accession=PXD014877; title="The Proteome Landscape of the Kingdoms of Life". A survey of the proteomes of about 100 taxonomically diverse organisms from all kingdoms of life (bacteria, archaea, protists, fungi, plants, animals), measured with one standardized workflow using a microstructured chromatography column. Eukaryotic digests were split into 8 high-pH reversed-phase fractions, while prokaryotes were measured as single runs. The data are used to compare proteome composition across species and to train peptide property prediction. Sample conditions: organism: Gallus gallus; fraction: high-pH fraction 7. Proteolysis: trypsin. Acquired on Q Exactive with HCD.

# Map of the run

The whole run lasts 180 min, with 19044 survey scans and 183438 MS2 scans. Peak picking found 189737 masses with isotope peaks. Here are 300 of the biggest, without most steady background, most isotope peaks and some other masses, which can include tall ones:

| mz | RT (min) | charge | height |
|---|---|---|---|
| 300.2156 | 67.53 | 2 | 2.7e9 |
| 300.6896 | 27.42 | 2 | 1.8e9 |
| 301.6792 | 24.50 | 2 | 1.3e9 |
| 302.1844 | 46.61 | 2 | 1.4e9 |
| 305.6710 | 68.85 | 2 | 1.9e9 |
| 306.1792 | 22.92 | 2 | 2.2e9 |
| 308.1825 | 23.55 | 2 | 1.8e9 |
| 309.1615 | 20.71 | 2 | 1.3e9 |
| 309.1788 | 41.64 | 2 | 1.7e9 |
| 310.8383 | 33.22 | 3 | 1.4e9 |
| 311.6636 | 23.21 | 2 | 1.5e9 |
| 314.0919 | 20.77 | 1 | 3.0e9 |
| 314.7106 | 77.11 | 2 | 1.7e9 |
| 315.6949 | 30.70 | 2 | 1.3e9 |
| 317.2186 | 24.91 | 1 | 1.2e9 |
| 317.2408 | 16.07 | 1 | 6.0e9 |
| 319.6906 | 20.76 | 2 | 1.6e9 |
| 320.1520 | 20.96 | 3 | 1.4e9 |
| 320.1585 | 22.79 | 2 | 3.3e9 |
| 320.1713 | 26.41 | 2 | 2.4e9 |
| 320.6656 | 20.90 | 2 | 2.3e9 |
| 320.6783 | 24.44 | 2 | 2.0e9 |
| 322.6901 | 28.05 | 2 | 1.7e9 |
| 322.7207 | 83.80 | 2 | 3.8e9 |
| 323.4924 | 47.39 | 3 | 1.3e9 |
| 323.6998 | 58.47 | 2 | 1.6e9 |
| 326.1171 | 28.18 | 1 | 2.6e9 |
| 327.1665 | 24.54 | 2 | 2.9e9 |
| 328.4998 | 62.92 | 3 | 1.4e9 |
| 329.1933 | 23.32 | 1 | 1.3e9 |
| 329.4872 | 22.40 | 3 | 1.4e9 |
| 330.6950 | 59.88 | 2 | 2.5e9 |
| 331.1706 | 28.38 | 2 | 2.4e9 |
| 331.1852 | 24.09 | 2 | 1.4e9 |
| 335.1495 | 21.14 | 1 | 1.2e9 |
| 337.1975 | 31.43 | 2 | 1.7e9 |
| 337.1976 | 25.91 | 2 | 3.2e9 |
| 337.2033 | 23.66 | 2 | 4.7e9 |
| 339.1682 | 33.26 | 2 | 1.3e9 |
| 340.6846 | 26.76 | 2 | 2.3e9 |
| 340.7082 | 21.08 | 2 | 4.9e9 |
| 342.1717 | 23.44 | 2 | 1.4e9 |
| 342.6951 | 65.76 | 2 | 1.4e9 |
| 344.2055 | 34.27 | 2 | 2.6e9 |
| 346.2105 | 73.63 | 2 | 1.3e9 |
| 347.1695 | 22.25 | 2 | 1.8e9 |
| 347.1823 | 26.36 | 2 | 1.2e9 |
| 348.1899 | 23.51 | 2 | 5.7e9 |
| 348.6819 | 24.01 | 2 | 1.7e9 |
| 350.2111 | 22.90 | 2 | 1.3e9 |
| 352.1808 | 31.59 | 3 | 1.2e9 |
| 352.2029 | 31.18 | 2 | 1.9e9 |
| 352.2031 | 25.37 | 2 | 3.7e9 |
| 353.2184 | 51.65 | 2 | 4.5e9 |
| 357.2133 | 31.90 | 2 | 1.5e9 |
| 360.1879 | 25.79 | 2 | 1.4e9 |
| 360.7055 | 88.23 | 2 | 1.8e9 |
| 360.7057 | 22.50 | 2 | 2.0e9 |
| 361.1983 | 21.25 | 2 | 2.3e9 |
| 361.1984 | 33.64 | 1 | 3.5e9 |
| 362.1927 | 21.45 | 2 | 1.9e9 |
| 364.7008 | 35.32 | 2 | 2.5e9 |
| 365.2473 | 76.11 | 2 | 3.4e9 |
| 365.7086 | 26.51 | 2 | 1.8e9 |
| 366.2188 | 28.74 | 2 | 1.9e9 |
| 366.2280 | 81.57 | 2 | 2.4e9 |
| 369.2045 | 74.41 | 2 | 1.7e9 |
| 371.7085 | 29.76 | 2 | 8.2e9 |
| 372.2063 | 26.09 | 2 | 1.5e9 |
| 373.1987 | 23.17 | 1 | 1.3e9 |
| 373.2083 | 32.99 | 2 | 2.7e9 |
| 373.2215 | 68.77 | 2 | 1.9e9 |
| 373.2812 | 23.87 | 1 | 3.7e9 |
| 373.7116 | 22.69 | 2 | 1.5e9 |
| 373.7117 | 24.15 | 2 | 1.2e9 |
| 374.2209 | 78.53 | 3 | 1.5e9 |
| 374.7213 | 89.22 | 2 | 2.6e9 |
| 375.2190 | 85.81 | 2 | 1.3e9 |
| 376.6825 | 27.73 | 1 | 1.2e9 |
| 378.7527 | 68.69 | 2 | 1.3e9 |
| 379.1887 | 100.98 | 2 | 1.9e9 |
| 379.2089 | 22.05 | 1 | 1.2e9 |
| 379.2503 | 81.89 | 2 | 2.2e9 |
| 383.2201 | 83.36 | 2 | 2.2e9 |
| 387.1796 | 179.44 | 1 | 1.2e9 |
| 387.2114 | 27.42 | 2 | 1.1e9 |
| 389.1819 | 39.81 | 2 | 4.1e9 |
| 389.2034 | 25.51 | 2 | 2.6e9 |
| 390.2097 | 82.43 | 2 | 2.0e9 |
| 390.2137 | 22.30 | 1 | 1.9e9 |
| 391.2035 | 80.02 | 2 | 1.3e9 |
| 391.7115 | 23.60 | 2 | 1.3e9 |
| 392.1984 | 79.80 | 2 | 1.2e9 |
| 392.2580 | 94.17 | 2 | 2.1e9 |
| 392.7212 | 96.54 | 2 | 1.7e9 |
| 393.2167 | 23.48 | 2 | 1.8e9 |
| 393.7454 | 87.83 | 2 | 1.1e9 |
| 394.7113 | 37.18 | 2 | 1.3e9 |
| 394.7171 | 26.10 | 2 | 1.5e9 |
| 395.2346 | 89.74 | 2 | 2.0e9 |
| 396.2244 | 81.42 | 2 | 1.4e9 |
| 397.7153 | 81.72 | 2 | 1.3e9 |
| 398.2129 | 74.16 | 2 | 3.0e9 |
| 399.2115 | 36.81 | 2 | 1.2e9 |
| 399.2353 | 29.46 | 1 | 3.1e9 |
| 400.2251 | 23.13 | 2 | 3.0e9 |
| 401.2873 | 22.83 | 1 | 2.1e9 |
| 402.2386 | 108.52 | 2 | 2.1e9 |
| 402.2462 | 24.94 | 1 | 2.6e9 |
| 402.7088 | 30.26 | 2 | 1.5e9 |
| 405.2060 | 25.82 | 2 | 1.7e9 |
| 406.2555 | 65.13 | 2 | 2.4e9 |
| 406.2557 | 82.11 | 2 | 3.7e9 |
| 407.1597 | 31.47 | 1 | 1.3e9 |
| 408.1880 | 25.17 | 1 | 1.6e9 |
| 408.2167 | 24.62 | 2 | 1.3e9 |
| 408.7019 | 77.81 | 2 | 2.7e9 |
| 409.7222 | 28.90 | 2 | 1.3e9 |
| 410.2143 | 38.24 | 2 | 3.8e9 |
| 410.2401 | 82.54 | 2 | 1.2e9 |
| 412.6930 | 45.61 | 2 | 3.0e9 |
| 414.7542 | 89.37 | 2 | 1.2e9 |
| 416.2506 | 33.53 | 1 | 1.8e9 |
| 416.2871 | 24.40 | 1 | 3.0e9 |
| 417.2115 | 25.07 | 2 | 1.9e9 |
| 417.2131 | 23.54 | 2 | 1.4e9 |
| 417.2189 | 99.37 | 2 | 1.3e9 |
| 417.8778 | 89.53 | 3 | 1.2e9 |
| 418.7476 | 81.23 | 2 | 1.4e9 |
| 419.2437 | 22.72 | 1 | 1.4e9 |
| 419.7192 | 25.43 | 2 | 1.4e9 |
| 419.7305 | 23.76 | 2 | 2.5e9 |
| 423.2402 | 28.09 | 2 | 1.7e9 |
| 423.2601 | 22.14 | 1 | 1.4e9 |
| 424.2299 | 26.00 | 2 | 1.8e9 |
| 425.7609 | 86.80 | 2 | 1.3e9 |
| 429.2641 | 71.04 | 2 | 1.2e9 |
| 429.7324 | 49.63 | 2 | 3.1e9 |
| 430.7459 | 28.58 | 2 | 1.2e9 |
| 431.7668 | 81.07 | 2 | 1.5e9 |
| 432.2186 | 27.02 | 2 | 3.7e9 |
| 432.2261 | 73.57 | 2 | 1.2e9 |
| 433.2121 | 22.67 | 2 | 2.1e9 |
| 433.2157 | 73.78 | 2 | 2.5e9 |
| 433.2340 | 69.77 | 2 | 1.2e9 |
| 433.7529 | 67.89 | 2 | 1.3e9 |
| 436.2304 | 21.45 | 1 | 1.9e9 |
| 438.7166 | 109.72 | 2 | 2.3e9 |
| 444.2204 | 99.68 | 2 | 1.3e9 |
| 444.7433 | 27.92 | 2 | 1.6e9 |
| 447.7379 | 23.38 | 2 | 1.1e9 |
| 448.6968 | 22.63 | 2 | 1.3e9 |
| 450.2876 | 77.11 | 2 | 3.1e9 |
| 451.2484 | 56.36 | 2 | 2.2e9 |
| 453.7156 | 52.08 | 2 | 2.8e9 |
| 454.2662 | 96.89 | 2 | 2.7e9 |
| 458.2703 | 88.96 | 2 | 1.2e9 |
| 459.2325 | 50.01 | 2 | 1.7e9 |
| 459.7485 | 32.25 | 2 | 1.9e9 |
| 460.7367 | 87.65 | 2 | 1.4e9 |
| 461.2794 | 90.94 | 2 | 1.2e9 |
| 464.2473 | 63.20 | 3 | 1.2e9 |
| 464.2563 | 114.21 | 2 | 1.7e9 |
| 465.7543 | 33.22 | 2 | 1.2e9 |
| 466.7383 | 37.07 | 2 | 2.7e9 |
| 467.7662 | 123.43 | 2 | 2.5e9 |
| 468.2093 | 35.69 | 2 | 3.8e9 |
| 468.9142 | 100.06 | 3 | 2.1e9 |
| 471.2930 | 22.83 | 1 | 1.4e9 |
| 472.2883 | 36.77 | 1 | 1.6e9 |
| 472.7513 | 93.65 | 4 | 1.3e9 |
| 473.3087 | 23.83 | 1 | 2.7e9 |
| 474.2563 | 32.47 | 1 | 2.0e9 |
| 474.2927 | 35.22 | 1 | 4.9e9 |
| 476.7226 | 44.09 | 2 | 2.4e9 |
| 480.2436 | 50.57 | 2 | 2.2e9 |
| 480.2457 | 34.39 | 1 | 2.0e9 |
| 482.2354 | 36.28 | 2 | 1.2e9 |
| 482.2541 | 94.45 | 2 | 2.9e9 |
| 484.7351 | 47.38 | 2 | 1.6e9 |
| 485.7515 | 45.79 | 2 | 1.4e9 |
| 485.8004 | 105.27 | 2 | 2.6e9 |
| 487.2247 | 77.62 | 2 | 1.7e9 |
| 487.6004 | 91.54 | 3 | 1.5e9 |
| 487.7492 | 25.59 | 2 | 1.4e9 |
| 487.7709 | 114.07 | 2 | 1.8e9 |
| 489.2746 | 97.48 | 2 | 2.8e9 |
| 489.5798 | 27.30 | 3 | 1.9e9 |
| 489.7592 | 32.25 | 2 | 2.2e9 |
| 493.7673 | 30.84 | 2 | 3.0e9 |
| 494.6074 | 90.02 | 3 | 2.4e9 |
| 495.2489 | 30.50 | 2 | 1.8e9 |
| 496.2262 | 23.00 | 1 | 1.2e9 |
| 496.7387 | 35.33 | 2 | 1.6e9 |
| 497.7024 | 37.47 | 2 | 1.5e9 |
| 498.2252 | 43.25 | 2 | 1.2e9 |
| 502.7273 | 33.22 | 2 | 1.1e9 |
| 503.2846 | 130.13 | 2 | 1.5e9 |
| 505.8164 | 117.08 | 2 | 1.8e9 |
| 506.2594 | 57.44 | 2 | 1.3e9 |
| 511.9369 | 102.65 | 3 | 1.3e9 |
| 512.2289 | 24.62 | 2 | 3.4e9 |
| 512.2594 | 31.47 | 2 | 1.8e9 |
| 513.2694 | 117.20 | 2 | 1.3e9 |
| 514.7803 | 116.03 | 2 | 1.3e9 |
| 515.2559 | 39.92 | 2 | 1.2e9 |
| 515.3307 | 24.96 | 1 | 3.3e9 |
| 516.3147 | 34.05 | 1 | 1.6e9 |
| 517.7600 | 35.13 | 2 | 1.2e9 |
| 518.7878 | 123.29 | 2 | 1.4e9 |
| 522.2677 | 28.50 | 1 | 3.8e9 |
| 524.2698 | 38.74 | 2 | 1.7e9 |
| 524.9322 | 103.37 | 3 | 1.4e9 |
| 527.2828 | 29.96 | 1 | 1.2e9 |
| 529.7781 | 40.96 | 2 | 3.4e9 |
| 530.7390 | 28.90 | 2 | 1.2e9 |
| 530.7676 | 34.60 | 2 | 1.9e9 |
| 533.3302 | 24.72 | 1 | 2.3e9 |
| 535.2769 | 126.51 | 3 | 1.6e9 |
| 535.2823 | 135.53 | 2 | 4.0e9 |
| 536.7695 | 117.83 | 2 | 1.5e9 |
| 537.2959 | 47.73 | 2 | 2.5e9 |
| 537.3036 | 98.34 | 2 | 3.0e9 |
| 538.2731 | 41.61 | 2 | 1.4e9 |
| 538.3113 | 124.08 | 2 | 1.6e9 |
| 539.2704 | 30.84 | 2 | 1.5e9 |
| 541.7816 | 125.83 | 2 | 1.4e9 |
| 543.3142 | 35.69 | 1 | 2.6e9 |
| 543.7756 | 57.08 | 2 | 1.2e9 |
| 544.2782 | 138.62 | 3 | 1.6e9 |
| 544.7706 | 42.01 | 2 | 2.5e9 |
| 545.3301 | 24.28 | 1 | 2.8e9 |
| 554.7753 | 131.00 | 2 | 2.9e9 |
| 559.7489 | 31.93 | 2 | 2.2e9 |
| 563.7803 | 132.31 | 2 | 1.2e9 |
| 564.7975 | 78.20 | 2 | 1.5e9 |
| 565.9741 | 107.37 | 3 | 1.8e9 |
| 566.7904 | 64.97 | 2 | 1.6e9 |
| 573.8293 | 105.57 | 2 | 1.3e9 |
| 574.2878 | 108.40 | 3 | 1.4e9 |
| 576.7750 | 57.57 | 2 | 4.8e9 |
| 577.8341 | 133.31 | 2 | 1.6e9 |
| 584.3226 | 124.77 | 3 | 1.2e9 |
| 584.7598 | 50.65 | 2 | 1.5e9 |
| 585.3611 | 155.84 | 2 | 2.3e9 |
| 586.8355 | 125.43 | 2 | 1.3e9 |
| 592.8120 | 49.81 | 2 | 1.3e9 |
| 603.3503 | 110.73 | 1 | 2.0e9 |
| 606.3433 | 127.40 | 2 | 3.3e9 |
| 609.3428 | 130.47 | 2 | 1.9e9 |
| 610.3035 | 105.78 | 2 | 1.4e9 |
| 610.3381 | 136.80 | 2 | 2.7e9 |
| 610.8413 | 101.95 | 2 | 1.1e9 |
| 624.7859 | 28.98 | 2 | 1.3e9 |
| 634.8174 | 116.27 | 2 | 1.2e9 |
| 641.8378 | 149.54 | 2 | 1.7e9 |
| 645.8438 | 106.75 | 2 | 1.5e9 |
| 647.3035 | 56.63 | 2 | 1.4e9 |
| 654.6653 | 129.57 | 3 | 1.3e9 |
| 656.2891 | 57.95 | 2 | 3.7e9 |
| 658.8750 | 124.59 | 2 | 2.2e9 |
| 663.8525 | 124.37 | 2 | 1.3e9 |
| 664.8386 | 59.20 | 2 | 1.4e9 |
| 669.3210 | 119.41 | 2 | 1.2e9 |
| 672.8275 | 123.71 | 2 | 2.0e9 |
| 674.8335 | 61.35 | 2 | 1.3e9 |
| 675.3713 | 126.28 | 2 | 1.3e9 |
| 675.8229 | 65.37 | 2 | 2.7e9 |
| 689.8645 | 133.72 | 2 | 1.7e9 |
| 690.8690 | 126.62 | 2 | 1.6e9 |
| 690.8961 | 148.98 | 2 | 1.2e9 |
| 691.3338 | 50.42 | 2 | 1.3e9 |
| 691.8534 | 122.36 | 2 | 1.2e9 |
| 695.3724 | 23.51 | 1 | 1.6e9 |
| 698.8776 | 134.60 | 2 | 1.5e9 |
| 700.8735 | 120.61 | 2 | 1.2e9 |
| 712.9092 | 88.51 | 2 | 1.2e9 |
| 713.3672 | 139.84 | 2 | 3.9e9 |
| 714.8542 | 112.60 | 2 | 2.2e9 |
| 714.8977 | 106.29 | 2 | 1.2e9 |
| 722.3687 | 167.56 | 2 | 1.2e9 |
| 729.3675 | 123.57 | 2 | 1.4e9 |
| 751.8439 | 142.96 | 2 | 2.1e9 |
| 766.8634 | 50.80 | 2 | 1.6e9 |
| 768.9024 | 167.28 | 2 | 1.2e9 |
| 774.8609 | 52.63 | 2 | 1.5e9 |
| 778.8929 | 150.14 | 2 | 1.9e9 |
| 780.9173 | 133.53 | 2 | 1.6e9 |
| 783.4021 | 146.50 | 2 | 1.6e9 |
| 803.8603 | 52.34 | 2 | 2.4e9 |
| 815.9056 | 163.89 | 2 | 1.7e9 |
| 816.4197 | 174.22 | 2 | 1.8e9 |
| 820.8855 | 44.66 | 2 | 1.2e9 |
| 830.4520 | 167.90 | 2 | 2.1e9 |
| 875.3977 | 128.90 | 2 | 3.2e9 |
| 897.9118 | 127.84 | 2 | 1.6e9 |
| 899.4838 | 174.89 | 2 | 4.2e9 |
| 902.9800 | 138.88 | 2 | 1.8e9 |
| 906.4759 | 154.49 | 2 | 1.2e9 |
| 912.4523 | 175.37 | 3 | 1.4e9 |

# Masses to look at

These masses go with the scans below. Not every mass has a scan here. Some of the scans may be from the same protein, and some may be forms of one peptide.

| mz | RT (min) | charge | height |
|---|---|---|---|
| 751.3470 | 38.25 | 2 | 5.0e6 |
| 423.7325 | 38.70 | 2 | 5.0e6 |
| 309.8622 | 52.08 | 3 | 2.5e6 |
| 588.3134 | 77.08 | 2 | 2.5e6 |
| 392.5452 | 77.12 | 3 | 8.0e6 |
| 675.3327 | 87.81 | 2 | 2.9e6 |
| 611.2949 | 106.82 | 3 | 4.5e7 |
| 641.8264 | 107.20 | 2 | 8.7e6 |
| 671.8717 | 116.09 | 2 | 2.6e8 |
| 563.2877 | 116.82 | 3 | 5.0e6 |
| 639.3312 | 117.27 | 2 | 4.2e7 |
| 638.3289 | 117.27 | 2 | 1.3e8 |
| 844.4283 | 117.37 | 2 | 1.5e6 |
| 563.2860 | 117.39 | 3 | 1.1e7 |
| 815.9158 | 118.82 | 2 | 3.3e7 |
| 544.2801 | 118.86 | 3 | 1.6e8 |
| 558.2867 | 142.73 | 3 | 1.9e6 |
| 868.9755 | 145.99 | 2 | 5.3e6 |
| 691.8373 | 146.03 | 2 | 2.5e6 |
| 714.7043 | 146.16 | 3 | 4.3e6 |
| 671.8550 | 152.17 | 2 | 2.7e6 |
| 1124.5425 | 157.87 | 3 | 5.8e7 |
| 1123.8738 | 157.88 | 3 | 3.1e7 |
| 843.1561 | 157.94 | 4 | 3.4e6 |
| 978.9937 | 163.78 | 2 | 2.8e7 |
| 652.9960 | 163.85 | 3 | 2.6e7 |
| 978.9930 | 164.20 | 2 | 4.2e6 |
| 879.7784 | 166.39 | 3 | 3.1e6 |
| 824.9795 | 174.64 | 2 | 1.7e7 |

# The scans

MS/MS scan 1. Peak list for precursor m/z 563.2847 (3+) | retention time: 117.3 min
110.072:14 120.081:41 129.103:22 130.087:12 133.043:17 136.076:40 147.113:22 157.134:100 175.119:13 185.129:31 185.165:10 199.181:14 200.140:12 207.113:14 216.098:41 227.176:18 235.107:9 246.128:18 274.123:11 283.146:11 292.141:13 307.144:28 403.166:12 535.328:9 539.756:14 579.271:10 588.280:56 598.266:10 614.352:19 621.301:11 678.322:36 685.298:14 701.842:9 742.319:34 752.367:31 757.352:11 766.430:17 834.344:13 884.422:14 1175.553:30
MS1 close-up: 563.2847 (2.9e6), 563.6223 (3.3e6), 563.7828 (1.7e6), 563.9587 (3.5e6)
Assigned peaks: y1 147.113, y2 307.144, y7 884.422, y8^2+ 539.756, y9 1175.553, y9^2+ 588.280, y11^2+ 701.842, y12^2+ 752.367, b2 185.129, y1-18 129.103, y1-17 130.087, y9-18^2+ 579.271, a2 157.134, int(TN) 216.098, int(LC[+57.0215]-28) 246.128, int(LC[+57.0215]) 274.123, int(PH[+57.0215]) 292.141, H immonium 110.072, F immonium 120.081, C(cam) immonium 133.043
Peptide candidates:
1) ALTNLPH[+57.0215]TDFTLC[+57.0215]K, 90%

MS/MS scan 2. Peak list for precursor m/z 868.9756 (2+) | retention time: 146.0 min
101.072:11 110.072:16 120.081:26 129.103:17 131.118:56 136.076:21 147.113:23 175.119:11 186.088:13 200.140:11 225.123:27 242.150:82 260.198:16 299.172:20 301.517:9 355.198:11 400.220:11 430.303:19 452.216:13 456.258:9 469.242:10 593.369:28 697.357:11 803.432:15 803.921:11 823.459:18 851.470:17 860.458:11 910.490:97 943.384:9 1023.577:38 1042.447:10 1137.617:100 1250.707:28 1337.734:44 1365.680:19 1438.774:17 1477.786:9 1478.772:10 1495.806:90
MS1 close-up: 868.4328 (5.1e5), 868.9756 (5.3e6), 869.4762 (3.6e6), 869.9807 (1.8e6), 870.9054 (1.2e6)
Assigned peaks: y1 147.113, y2 260.198, y4 430.303, y5 593.369, y7 823.459, y8 910.490, y9 1023.577, y10 1137.617, y11 1250.707, y12 1337.734, y13 1438.774, y14 1495.806, b2 242.150, b3 299.172, b4 400.220, y1-18 129.103, y14-18 1477.786, y14-17 1478.772, y15-18^2+ 803.432, y15-17^2+ 803.921, b2-17 225.123, b5-18 469.242, b7-17 697.357, parent-17^2+ 860.458, int(QG) 186.088, Q immonium 101.072, Y immonium 136.076
Peptide candidates:
1) LQGTSINISTEYGLLK, 99%

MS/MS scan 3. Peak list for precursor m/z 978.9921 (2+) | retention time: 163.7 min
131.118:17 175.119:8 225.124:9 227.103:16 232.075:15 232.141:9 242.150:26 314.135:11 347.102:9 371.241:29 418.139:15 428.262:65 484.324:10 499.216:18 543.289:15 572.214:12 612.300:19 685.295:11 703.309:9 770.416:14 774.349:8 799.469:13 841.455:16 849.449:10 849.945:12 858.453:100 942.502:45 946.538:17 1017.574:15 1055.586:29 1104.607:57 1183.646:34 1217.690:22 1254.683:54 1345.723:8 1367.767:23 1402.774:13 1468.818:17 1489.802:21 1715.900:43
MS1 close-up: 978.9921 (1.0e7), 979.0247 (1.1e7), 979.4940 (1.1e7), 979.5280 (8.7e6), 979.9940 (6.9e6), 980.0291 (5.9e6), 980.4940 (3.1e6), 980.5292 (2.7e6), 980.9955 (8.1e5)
Assigned peaks: y1 175.119, y2 232.141, y4 428.262, y5 543.289, y7 770.416, y8 841.455, y9 942.502, y10 1055.586, y11 1183.646, y12 1254.683, y13 1367.767, y14 1468.818, b2 232.075, b4 418.139, b7 703.309, b8 774.349, b6-18 572.214, b7-18 685.295, int(C[+57.0215]AD) 347.102
Peptide candidates:
1) AC[+57.0215]ADATLAQITANIDPVGR, 98%
Further peaks fit a co-eluting peptide: LQPESGQISAFSEVLPVR (2+, m/z 979.03): b2 242.150, y3 371.241, y4 484.324, b6 612.300, y7 799.469, y8 946.538, y9 1017.574, y10 1104.607, y11 1217.690, y13 1402.774, y14 1489.802, y16 1715.900

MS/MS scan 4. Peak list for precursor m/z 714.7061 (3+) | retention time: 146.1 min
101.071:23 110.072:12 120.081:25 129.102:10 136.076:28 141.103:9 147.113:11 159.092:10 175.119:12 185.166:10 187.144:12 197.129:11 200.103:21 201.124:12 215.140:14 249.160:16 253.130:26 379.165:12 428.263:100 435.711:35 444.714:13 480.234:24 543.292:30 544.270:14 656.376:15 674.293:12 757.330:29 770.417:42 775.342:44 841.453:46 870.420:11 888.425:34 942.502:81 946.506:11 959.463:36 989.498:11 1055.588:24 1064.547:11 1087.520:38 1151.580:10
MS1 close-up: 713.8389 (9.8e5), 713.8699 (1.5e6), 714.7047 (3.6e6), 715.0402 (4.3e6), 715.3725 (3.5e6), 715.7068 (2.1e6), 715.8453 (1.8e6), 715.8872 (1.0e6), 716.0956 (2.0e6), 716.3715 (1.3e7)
Compared with scan 3, this peptide measures about 185.13 Da heavier. Recurring here: scan 3's y1, y4, y5, y7, y8, y9 and y10. Shifted by that mass: that scan's b7 to 888.425 (b8 here), b8 to 959.463 (b9 here).
Assigned peaks: y1 175.119, y4 428.263, y5 543.292, y6 656.376, y7 770.417, y8 841.453, y9 942.502, y10 1055.588, b6 674.293, b7 775.342, b8 888.425, b8^2+ 444.714, b9 959.463, b9^2+ 480.234, b10 1087.520, b10^2+ 544.270, b7-18 757.330, b7-18^2+ 379.165, b8-18 870.420, b8-18^2+ 435.711, int(TL-28) 187.144, int(PV) 197.129, int(AQ) 200.103, int(TL) 215.140, Q immonium 101.071
Peptide candidates:
1) K[+57.0215]AC[+57.0215]ADATLAQITANIDPVGR, 55%
2) KAC[+57.0215]AD[+57.0215]ATLAQITANIDPVGR, 15%
3) something else, 30%
The peaks do not settle the modification site.

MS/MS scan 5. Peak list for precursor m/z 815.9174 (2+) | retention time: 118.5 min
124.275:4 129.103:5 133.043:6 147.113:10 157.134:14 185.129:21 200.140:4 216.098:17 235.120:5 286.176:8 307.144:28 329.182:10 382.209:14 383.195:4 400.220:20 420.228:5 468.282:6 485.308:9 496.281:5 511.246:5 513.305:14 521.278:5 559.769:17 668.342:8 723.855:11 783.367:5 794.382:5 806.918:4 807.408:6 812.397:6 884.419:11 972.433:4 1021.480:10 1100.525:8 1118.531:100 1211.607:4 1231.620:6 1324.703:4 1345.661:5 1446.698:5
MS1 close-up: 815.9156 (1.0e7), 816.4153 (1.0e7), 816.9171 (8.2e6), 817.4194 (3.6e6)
Compared with scan 1, this peptide measures about 57.01 Da lighter. Shared peaks include scan 1's b2, y1, y2 and y7. Moved by the same mass, divided by the ion's charge: that scan's y8^2+ to 511.246, y9 to 1118.531, y9^2+ to 559.769, y12^2+ to 723.855.
Assigned peaks: y1 147.113, y2 307.144, y3 420.228, y4 521.278, y5 668.342, y6 783.367, y7 884.419, y8 1021.480, y8^2+ 511.246, y9 1118.531, y9^2+ 559.769, y10 1231.620, y11 1345.661, y12 1446.698, y12^2+ 723.855, b2 185.129, b3 286.176, b4 400.220, b5 513.305, b11 1211.607, b12 1324.703, y1-18 129.103, y9-18 1100.525, b4-18 382.209, b4-17 383.195, b5-17 496.281, a2 157.134, a5 485.308, parent-18^2+ 806.918, parent-17^2+ 807.408, int(TN) 216.098, int(PH) 235.120, int(LTN) 329.182, C(cam) immonium 133.043
Peptide candidates:
1) ALTNLPHTDFTLC[+57.0215]K, 99%

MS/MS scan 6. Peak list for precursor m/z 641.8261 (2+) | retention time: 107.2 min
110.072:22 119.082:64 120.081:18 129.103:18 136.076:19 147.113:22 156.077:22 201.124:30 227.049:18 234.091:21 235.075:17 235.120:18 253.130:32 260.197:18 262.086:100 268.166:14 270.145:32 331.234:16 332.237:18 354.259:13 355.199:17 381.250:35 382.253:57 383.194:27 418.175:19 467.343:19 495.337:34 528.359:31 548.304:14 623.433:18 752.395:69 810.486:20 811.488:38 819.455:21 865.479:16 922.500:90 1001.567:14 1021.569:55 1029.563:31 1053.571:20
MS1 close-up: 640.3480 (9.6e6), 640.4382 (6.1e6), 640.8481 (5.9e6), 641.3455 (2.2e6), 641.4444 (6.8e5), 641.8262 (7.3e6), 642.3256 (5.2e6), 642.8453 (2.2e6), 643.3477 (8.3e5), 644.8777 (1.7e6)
Assigned peaks: y1 147.113, y5 548.304, y7 752.395, y8 865.479, y9 922.500, y10 1021.569, b2 262.086, b4 418.175, y1-18 129.103, a2 234.091, F immonium 120.081
Peptide candidates:
1) TC[+57.0215]VGIGFSNLSK, 99%

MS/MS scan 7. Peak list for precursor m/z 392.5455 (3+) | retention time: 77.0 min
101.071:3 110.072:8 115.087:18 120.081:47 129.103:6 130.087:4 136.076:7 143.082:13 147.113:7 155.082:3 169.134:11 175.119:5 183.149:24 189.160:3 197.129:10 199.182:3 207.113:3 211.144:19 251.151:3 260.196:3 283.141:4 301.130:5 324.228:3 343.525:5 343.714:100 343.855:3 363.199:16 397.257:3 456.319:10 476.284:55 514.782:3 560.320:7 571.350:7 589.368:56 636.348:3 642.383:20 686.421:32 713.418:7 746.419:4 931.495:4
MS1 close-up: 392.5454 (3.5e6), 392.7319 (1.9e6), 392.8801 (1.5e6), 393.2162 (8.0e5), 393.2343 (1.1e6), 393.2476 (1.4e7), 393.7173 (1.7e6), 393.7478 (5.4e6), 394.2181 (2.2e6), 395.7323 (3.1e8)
Assigned peaks: y1 147.113, y2 260.196, y3 397.257, y4 560.320, y6 746.419, y8 931.495, y9^2+ 514.782, y9^3+ 343.525, y1-18 129.103, y1-17 130.087, Q immonium 101.071, H immonium 110.072, F immonium 120.081, Y immonium 136.076
Peptide candidates:
1) FPGQSVYHIK, 99%

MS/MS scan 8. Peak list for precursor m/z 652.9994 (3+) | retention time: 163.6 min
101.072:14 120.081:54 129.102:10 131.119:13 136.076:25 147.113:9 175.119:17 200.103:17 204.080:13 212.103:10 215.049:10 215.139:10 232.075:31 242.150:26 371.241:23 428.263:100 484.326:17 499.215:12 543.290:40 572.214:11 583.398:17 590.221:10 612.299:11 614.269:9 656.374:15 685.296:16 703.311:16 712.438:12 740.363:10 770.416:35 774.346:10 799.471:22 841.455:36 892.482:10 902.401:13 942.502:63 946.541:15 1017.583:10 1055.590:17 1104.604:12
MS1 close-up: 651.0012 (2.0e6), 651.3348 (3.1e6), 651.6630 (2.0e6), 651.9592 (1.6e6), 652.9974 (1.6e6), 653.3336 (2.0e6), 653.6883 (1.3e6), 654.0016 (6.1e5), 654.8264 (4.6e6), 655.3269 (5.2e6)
Same neutral mass as scan 3, in a different charge state and at about the same time. The peaks in common include scan 3's b8, y1, y4, y5, y7, y8, y9 and y10.
Assigned peaks: y1 175.119, y4 428.263, y5 543.290, y6 656.374, y7 770.416, y8 841.455, y9 942.502, y10 1055.590, b2 232.075, b6 590.221, b7 703.311, b8 774.346, b9 902.401, b6-18 572.214, b7-18 685.296, a2 204.080, int(AQ) 200.103, int(TL) 215.139, int(QI) 242.150, Q immonium 101.072
Peptide candidates:
1) AC[+57.0215]ADATLAQITANIDPVGR, 99%

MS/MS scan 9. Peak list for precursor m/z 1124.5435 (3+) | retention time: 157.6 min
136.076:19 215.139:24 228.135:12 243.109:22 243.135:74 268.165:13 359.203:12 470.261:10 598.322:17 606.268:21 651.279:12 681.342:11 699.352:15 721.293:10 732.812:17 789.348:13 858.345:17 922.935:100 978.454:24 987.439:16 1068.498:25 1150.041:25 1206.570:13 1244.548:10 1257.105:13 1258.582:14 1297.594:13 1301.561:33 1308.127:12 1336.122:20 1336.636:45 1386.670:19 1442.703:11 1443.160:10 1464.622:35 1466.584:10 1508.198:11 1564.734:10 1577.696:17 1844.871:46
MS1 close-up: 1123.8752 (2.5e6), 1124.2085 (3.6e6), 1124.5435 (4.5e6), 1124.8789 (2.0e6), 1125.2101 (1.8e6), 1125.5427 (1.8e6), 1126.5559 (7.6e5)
Assigned peaks: y3 359.203, y5 606.268, y6 721.293, y7 858.345, y11 1244.548, y12 1301.561, y12^2+ 651.279, y13 1464.622, y13^2+ 732.812, y14 1577.696, y14^2+ 789.348, y17 1844.871, y17^2+ 922.935, y19^2+ 1068.498, y20^2+ 1150.041, y21^2+ 1206.570, y22^2+ 1257.105, y24^2+ 1336.122, y25^2+ 1386.670, b2 243.135, b4 470.261, b5 598.322, y18-17^2+ 978.454, a2 215.139, int(IN) 228.135, int(NQ) 243.109, int(PGL) 268.165, Y immonium 136.076
Peptide candidates:
1) IEINQTGTTLYYQPGLLYGGSLEHDC[+57.0215]SPSR as its M+2 isotope, 98%

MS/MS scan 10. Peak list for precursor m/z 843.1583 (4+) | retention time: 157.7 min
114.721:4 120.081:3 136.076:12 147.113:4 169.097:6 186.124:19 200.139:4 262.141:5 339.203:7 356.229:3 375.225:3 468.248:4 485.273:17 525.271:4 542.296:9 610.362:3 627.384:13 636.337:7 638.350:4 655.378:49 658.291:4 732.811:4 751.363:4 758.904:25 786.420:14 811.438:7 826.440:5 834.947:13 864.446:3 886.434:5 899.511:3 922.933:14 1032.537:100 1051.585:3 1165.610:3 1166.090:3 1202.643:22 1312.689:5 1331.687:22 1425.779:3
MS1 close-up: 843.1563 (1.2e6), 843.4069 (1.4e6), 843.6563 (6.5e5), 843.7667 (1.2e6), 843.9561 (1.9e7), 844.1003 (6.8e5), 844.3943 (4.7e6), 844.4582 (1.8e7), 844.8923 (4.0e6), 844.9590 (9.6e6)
Assigned peaks: y13^2+ 732.811, y17^2+ 922.933, Y immonium 136.076
Peptide candidates:
1) IEINQTGTTLYYQPGLLYGGSLEHDC[+57.0215]SPSR, 60%
2) something else, 40%

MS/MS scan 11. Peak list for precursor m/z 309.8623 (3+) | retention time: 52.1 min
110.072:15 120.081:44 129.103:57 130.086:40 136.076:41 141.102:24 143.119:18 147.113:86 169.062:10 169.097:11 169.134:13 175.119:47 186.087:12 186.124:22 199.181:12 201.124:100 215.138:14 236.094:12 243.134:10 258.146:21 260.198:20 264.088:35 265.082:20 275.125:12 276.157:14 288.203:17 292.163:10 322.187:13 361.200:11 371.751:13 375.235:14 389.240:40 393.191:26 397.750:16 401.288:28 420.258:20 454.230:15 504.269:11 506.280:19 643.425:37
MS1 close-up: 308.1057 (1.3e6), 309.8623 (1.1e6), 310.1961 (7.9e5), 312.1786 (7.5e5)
Assigned peaks: y1 175.119, y2 288.203, y3 401.288, y5 643.425, y6^2+ 371.751, b2 186.087, y7-17^2+ 420.258, b2-17 169.062
Peptide candidates:
1) ANVGK[+57.0215]LLR, 60%
2) ANVNKIIR, 15%
3) something else, 25%
Different peptides fit this precursor.

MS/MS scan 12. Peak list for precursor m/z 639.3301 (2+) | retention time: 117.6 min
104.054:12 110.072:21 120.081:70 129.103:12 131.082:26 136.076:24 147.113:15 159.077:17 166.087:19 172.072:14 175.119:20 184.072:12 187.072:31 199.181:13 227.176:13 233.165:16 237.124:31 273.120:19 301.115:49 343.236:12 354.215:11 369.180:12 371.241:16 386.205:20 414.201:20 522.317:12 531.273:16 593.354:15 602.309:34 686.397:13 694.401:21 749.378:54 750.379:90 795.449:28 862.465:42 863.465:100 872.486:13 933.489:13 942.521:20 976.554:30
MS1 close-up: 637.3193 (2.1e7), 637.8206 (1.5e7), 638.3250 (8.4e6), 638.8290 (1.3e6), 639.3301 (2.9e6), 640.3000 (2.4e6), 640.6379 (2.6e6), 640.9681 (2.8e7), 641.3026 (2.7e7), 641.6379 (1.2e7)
Assigned peaks: y1 175.119, y3 371.241, y4 531.273, y5 602.309, y6 749.378, y7 862.465, b3 172.072, b4 301.115, b5 414.201, y3-17 354.215, a4 273.120, a5 386.205, F immonium 120.081, y6 M+1 750.379, y7 M+1 863.465
Peptide candidates:
1) GGGEILFAC[+57.0215]PVR as its M+2 isotope, 99%

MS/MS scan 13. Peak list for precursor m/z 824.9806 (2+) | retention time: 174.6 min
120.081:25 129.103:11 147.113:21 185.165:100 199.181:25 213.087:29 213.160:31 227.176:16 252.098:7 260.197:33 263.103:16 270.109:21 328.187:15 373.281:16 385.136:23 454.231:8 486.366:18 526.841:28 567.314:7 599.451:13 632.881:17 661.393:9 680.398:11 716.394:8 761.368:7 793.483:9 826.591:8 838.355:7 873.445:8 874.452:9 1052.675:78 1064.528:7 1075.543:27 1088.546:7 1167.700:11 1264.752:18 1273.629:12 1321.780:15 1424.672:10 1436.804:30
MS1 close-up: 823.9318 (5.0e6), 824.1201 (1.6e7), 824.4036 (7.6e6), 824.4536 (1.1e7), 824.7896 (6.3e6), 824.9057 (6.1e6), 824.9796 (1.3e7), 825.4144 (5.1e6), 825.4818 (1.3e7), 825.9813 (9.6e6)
Assigned peaks: no assignments
Peptide candidates: unknown

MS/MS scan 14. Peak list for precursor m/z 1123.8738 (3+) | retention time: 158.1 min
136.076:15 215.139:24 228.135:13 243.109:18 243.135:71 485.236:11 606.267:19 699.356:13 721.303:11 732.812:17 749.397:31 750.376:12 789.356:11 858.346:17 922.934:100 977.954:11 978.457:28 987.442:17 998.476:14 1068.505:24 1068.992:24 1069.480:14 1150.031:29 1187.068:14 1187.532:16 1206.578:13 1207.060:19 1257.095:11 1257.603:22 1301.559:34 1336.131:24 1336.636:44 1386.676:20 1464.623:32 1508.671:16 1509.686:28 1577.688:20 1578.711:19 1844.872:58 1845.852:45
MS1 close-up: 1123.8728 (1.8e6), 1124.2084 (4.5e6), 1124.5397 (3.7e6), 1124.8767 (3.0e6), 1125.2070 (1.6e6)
Assigned peaks: y5 606.267, y6 721.303, y7 858.346, y10 1187.532, y12 1301.559, y13 1464.623, y13^2+ 732.812, y14 1577.688, y14^2+ 789.356, y17 1844.872, y17^2+ 922.934, y19^2+ 1068.505, y20^2+ 1150.031, y21^2+ 1206.578, y22^2+ 1257.095, y24^2+ 1336.131, y25^2+ 1386.676, b2 243.135, b6 699.356, y18-18^2+ 977.954, y18-17^2+ 978.457, a2 215.139, int(IN) 228.135, int(NQ) 243.109, int(EINQ) 485.236, Y immonium 136.076, y22^2+ M+1 1257.603, y24^2+ M+1 1336.636
Peptide candidates:
1) IEINQTGTTLYYQPGLLYGGSLEHDC[+57.0215]SPSR, 99%

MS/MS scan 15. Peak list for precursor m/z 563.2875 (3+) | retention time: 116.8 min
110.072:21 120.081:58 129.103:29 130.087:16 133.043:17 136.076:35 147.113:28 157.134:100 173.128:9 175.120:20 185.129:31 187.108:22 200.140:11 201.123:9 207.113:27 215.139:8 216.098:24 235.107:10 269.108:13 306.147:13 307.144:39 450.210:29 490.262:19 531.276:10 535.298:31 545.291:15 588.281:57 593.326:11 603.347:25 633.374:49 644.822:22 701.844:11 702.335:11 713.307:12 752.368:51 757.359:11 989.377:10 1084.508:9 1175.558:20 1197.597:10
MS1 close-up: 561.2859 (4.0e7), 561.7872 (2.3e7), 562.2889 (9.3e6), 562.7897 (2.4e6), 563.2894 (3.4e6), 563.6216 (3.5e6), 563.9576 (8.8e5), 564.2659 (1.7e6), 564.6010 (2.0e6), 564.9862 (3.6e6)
Assigned peaks: y1 147.113, y2 307.144, y9 1175.558, y9^2+ 588.281, y10^2+ 644.822, y11^2+ 701.844, y12^2+ 752.368, b2 185.129, y1-18 129.103, y1-17 130.087, b6-17 593.326, a2 157.134, int(LT) 215.139, int(TN) 216.098, H immonium 110.072, F immonium 120.081, C(cam) immonium 133.043
Peptide candidates:
1) ALTNLPH[+57.0215]TDFTLC[+57.0215]K, 35%
2) something else, 65%

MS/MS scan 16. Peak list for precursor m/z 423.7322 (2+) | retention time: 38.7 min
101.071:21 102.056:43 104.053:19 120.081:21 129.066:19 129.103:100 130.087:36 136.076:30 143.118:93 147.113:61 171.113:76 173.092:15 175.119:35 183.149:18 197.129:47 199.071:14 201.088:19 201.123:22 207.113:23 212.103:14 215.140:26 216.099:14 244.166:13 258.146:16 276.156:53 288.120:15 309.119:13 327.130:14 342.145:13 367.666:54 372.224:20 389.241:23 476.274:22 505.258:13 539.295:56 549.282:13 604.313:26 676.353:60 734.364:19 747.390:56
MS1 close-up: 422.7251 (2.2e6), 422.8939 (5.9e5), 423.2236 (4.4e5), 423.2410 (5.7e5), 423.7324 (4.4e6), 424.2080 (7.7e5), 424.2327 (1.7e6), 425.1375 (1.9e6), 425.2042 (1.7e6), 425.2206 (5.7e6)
Assigned peaks: y2 276.156, y3 389.241, y4 476.274, y6 676.353, y7 747.390, b2 171.113, y2-18 258.146, a2 143.118, int(AES) 288.120, E immonium 102.056
Peptide candidates:
1) VAAESLKE, 85%
2) something else, 15%

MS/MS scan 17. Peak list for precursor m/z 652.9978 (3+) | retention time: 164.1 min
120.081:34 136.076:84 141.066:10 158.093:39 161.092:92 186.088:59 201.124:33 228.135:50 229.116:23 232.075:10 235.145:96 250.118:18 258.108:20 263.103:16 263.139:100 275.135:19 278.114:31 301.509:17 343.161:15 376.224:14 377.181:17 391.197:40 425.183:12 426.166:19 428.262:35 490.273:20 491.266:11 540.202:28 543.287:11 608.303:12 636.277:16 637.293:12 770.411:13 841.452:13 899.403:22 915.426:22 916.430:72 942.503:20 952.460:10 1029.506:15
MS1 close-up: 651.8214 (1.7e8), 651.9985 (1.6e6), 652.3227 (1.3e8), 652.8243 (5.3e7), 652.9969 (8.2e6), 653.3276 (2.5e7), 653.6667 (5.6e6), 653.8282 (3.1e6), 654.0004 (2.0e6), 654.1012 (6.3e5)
The same neutral mass as scan 3, in a different charge state and at about the same time. Recurring here: that scan's b2, y4, y5, y7, y8 and y9.
Assigned peaks: y4 428.262, y5 543.287, y7 770.411, y8 841.452, y9 942.503, b2 232.075, y1-17 158.093, y5-18^2+ 263.139, int(ADA) 258.108, int(NID) 343.161
Peptide candidates:
1) AC[+57.0215]ADATLAQITANIDPVGR, 90%

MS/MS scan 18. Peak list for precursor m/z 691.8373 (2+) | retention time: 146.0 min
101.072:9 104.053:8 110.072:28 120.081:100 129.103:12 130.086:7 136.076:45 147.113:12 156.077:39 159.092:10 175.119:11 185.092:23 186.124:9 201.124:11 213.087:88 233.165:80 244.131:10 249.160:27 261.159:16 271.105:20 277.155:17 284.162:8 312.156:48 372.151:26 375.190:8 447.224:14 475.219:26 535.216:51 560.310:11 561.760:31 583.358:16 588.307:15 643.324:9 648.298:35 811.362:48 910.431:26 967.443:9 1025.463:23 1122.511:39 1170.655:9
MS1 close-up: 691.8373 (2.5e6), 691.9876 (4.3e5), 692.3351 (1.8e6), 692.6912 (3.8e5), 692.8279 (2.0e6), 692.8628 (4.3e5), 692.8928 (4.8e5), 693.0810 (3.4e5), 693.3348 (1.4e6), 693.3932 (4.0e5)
Assigned peaks: y1 156.077, y2 271.105, y3 372.151, y4 535.216, y5 648.298, y6 811.362, y7 910.431, y8 1025.463, y9 1122.511, y9^2+ 561.760, b2 261.159, a2 233.165, int(PD-28) 185.092, int(PD) 213.087, int(YI-28) 249.160, int(YI) 277.155, int(PDV) 312.156, int(PDVY) 475.219, int(PDVYI) 588.307, H immonium 110.072, F immonium 120.081, Y immonium 136.076
Peptide candidates:
1) FLPDVYIYTDH, 99%

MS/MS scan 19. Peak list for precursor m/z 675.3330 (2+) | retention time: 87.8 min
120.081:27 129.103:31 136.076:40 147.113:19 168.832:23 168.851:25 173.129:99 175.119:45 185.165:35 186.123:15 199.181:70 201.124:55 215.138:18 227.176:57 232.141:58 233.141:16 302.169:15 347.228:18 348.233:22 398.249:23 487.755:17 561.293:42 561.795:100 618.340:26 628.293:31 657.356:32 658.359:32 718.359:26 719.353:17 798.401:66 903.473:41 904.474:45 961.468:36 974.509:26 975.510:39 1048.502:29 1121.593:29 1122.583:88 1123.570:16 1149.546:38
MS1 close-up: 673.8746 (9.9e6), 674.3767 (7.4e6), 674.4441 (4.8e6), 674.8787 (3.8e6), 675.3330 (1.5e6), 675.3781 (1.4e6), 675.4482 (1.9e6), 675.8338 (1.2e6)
Assigned peaks: y1 147.113, y6 628.293, y8 798.401, y9 961.468, y10 1048.502, y11 1149.546, b2 201.124, b3 302.169, y1-18 129.103, y2-18 186.123, a2 173.129, Y immonium 136.076
Peptide candidates:
1) SLTSYGLSSYSGK, 99%

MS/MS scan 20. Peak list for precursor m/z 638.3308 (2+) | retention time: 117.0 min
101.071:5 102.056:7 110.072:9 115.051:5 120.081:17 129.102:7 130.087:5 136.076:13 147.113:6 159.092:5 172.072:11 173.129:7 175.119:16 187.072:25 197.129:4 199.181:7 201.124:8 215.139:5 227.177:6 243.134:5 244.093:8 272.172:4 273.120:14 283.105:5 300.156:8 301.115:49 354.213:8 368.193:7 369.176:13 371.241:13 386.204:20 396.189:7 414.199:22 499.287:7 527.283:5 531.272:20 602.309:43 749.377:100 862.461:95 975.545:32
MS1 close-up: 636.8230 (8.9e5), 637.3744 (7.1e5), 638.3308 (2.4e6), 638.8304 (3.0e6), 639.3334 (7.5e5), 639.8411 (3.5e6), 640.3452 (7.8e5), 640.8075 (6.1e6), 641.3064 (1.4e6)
Assigned peaks: y1 175.119, y3 371.241, y4 531.272, y5 602.309, y6 749.377, y7 862.461, y8 975.545, b2 115.051, b3 172.072, b4 301.115, b5 414.199, b6 527.283, y3-17 354.213, b4-18 283.105, b5-18 396.189, a4 273.120, a5 386.204, a6 499.287, int(GE) 187.072, int(PV) 197.129, int(IL-28) 199.181, int(EI-28) 215.139, int(IL) 227.177, int(EI) 243.134, int(GGE) 244.093, int(GEI) 300.156, E immonium 102.056, F immonium 120.081
Peptide candidates:
1) GGGEILFAC[+57.0215]PVR, 99%

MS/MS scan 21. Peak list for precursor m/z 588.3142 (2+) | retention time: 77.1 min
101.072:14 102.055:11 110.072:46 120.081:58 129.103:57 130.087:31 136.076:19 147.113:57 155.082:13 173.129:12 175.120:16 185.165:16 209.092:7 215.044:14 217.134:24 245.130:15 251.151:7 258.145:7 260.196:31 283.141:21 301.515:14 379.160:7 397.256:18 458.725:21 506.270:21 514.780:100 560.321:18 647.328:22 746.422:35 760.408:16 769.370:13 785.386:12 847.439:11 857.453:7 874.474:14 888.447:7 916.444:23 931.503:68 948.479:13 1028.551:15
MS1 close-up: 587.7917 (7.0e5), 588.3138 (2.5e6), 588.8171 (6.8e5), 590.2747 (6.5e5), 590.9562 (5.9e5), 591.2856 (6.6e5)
The same neutral mass as scan 7, in a different charge state and at about the same time. Recurring here: scan 7's y1, y2, y3, y4, y6, y8 and y9^2+.
Assigned peaks: y1 147.113, y2 260.196, y3 397.256, y4 560.321, y6 746.422, y7 874.474, y8 931.503, y9 1028.551, y9^2+ 514.780, b2 245.130, b8 916.444, b8^2+ 458.725, y1-18 129.103, y1-17 130.087, y7-17 857.453, y9-17^2+ 506.270, a2 217.134, int(PG) 155.082, int(HI) 251.151, int(PGQ) 283.141, Q immonium 101.072, H immonium 110.072, F immonium 120.081, Y immonium 136.076
Peptide candidates:
1) FPGQSVYHIK, 99%

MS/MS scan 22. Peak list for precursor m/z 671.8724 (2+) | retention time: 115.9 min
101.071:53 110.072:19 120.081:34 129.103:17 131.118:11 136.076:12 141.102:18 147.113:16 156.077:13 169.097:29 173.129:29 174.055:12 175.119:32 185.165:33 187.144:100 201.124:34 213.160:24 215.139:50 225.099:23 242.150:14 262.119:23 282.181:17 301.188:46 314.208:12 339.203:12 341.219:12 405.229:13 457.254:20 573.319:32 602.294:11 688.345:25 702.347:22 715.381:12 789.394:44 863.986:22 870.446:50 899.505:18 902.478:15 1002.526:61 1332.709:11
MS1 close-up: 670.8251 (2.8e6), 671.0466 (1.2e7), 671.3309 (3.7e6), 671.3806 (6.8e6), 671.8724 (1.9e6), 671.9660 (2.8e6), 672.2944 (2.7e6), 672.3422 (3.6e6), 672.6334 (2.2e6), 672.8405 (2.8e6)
Assigned peaks: y1 147.113, y3 301.188, y9 1002.526, b2 213.160, b3 341.219, y1-18 129.103, a2 185.165, int(LQP) 339.203, int(PIQFTD) 702.347, Q immonium 101.071, F immonium 120.081
Peptide candidates:
1) VLQPIQFTDPGK, 90%

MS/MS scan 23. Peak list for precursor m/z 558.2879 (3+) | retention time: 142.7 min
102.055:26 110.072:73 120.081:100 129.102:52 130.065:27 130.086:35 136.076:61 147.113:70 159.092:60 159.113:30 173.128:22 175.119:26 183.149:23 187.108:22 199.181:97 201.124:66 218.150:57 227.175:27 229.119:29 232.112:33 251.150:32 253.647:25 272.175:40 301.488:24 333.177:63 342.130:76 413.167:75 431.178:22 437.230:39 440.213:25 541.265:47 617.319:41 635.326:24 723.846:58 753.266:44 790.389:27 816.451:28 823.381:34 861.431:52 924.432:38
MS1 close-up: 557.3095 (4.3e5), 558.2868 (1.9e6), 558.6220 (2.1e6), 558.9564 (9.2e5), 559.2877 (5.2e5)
Assigned peaks: y1 147.113, y7 790.389, y8 861.431, y13^2+ 723.846, b2 227.175, y1-18 129.102, y1-17 130.086, a2 199.181, E immonium 102.055, H immonium 110.072, F immonium 120.081
Peptide candidates:
1) LLSVDFHALEQDASK, 80%
2) something else, 20%

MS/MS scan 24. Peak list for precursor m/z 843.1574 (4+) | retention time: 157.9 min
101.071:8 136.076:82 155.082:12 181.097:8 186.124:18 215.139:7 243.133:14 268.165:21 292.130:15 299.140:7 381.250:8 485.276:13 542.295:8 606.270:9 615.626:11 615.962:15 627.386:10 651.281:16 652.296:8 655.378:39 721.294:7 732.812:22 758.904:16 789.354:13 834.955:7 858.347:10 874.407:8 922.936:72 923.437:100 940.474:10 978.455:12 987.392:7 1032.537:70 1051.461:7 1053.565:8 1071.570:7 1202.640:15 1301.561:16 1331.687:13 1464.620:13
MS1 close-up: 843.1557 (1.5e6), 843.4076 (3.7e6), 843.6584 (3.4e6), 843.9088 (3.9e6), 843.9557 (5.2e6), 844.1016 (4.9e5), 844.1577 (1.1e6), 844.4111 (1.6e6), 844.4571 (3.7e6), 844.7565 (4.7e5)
Same neutral mass as scan 14, at another charge and at about the same time. Recurring here: scan 14's y5, y6, y7, y12, y13, y13^2+, y14^2+ and y17^2+.
Assigned peaks: y5 606.270, y6 721.294, y7 858.347, y8 987.392, y12 1301.561, y12^2+ 651.281, y13 1464.620, y13^2+ 732.812, y14^2+ 789.354, y16^2+ 874.407, y17^2+ 922.936, y17^3+ 615.626, b2 243.133, b10 1071.570, y18-17^2+ 978.455, b9-18 940.474, b10-18 1053.565, a2 215.139, int(PG) 155.082, int(PGL) 268.165, int(YQ) 292.130, int(PGLL) 381.250, Q immonium 101.071, Y immonium 136.076, y17^3+ M+1 615.962, y17^2+ M+1 923.437
Peptide candidates:
1) IEINQTGTTLYYQPGLLYGGSLEHDC[+57.0215]SPSR, 90%

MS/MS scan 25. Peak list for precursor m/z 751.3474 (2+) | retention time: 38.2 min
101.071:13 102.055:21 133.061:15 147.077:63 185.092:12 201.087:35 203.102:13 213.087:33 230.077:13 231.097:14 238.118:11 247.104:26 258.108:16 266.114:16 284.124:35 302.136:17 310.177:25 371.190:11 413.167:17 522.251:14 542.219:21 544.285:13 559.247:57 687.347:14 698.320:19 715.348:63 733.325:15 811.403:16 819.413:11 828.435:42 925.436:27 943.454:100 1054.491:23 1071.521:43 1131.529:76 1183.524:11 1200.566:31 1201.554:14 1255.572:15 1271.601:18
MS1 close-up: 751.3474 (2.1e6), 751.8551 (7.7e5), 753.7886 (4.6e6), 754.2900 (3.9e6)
Assigned peaks: y1 133.061, y2 247.104, y6 715.348, y7 828.435, y9 1071.521, y10 1200.566, y11 1271.601, b2 231.097, b3 302.136, b8 943.454, y2-17 230.077, y6-17 698.320, y7-17 811.403, y9-17 1054.491, y10-17 1183.524, b2-18 213.087, b3-18 284.124, b4-18 413.167, b5-17 542.219, b8-18 925.436, a1 102.055, a2 203.102, int(PS) 185.092, int(AE) 201.087, int(EQ) 258.108, Q immonium 101.071
Peptide candidates:
1) ETAEQDIRPSQNN, 99%

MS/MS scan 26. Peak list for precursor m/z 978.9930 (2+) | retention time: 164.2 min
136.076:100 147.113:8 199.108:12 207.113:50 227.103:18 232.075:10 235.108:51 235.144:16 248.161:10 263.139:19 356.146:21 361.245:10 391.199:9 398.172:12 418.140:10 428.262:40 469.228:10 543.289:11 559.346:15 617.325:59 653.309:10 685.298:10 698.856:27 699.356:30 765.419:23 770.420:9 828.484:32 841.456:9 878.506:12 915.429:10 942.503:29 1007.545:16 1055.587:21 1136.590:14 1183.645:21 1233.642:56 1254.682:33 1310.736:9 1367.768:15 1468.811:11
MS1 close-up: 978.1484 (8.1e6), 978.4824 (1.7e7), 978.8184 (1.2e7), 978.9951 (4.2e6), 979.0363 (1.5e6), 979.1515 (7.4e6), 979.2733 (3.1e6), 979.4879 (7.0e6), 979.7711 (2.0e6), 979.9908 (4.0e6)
The same neutral mass as scan 17, at another charge and at about the same time. The peaks in common include that scan's b2, y4, y5, y7, y8 and y9.
Assigned peaks: y4 428.262, y5 543.289, y7 770.420, y8 841.456, y9 942.503, y10 1055.587, y11 1183.645, y12 1254.682, y13 1367.768, y14 1468.811, b2 232.075, b4 418.140, b7-18 685.298
Peptide candidates:
1) AC[+57.0215]ADATLAQITANIDPVGR, 99%
Further peaks fit a co-eluting peptide: YVLASQEHSGEIATVTIDQPVHIIPASVQPATPTTIK (4+, m/z 978.78): y1 147.113, b2 263.139, y3 361.245, y5 559.346, y8 828.484, y13 1310.736

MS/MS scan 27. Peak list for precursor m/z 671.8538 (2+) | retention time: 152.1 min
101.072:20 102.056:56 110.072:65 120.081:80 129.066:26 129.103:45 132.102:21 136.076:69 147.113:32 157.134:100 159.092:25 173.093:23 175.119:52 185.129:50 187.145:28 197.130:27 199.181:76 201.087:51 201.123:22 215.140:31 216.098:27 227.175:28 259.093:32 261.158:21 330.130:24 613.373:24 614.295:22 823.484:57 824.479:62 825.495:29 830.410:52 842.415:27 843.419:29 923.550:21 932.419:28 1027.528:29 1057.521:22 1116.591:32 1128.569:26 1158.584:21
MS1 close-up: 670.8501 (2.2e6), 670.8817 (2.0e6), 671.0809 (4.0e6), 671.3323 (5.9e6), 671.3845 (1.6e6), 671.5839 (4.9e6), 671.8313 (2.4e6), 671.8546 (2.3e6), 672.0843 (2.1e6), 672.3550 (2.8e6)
Against scan 5, the neutral mass is about 288.13 Da lighter. Shared peaks include that scan's b2. Moved by the same mass: that scan's y3 to 132.102 (y1 here), y9 to 830.410 (y7 here), y11 to 1057.521 (y9 here), y12 to 1158.584 (y10 here).
Assigned peaks: y1 132.102, y7 830.410, y9 1057.521, y10 1158.584, b2 185.129, y2-18 215.140, a2 157.134, H immonium 110.072, F immonium 120.081
Peptide candidates:
1) ALTNLPHTDFTL, 70%
2) something else, 30%

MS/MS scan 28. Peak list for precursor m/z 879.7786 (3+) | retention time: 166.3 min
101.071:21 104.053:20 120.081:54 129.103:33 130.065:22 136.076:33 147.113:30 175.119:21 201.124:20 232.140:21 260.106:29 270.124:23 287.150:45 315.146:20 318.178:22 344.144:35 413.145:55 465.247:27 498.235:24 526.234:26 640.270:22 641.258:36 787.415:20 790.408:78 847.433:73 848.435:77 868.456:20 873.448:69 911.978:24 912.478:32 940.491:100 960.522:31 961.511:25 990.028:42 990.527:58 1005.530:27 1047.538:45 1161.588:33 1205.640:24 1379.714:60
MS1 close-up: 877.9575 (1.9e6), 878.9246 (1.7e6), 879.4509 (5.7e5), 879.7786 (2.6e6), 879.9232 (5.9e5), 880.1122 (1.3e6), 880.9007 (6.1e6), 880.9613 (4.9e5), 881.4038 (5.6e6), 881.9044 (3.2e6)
Assigned peaks: y1 147.113, y3 318.178, y4 465.247, y7 790.408, y9 1005.530, y11 1205.640, y13 1379.714, y17^2+ 868.456, y18^2+ 911.978, y19^2+ 940.491, y20^2+ 990.028, y21^2+ 1047.538, y23^2+ 1161.588, b2 315.146, y1-18 129.103, b3-17 413.145, b4-17 526.234, b5-18 640.270, b5-17 641.258, a1 101.071, a2 287.150, parent-18^3+ 873.448, int(SL) 201.124, int(DLD) 344.144, F immonium 120.081, y18^2+ M+1 912.478, y20^2+ M+1 990.527
Peptide candidates:
1) QWDLDVGSGSLVSSSLSKPEVFGNK as its M+1 isotope, 99%

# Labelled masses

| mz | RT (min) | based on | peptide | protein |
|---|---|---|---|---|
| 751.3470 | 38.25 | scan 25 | ETAEQDIRPSQNN | INTS2 |
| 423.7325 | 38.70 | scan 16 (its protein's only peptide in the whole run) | VAAESLKE | ANO10 (rests on one peptide) |
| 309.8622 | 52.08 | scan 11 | ANVGK[+57.0215]LLR (uncertain) | eif3k, if the peptide is right |
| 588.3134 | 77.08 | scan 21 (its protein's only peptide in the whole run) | FPGQSVYHIK | MINDY2 (rests on one peptide) |
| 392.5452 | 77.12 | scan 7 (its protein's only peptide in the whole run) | FPGQSVYHIK | MINDY2 (rests on one peptide) |
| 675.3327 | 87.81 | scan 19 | SLTSYGLSSYSGK | EIF2AK3 |
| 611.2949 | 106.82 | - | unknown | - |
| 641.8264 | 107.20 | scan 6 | TC[+57.0215]VGIGFSNLSK | RCL1 |
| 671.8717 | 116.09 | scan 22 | VLQPIQFTDPGK | RCL1 |
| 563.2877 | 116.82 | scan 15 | ALTNLPH[+57.0215]TDFTLC[+57.0215]K (only a guess) | eif3k, if the peptide is right |
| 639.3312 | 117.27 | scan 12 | GGGEILFAC[+57.0215]PVR as its M+2 isotope | RCL1 |
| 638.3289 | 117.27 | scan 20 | GGGEILFAC[+57.0215]PVR | RCL1 |
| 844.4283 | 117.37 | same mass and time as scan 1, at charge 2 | ALTNLPH[+57.0215]TDFTLC[+57.0215]K | eif3k |
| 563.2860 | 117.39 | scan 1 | ALTNLPH[+57.0215]TDFTLC[+57.0215]K | eif3k |
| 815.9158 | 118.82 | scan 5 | ALTNLPHTDFTLC[+57.0215]K | eif3k |
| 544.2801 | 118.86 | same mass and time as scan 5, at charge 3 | ALTNLPHTDFTLC[+57.0215]K | eif3k |
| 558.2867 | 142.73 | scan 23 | LLSVDFHALEQDASK (uncertain) | INTS2, if the peptide is right |
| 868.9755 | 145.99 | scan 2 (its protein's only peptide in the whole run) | LQGTSINISTEYGLLK | FAM185A (rests on one peptide) |
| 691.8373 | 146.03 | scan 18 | FLPDVYIYTDH | RCL1 |
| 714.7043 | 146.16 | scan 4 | K[+57.0215]AC[+57.0215]ADATLAQITANIDPVGR (uncertain) | GNB1, if the peptide is right |
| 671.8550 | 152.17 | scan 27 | ALTNLPHTDFTL (uncertain) | eif3k, if the peptide is right |
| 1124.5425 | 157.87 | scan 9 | IEINQTGTTLYYQPGLLYGGSLEHDC[+57.0215]SPSR as its M+2 isotope | RCL1 |
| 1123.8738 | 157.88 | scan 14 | IEINQTGTTLYYQPGLLYGGSLEHDC[+57.0215]SPSR | RCL1 |
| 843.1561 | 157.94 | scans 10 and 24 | IEINQTGTTLYYQPGLLYGGSLEHDC[+57.0215]SPSR | RCL1 |
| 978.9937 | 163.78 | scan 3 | AC[+57.0215]ADATLAQITANIDPVGR | GNB1 |
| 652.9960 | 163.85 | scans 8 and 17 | AC[+57.0215]ADATLAQITANIDPVGR | GNB1 |
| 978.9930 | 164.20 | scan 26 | AC[+57.0215]ADATLAQITANIDPVGR | GNB1 |
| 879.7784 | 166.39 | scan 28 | QWDLDVGSGSLVSSSLSKPEVFGNK as its M+1 isotope | EIF2AK3 |
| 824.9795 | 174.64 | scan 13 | unknown | - |

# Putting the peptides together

- Scans 6, 9, 12, 14, 18, 20, 22 and 24: 5 peptides of RNA 3'-terminal phosphate cyclase-like protein (RCL1, E1C1K6). These scans cover residues 65-94, 164-175, 177-188, 220-230 and 360-371 of its 374 residues. Scan 10 may belong here too.
- Scans 19 and 28: 2 peptides of Eukaryotic translation initiation factor 2-alpha kinase 3 (EIF2AK3, E1BX69). These scans cover residues 107-131 and 179-191 of its 1085 residues.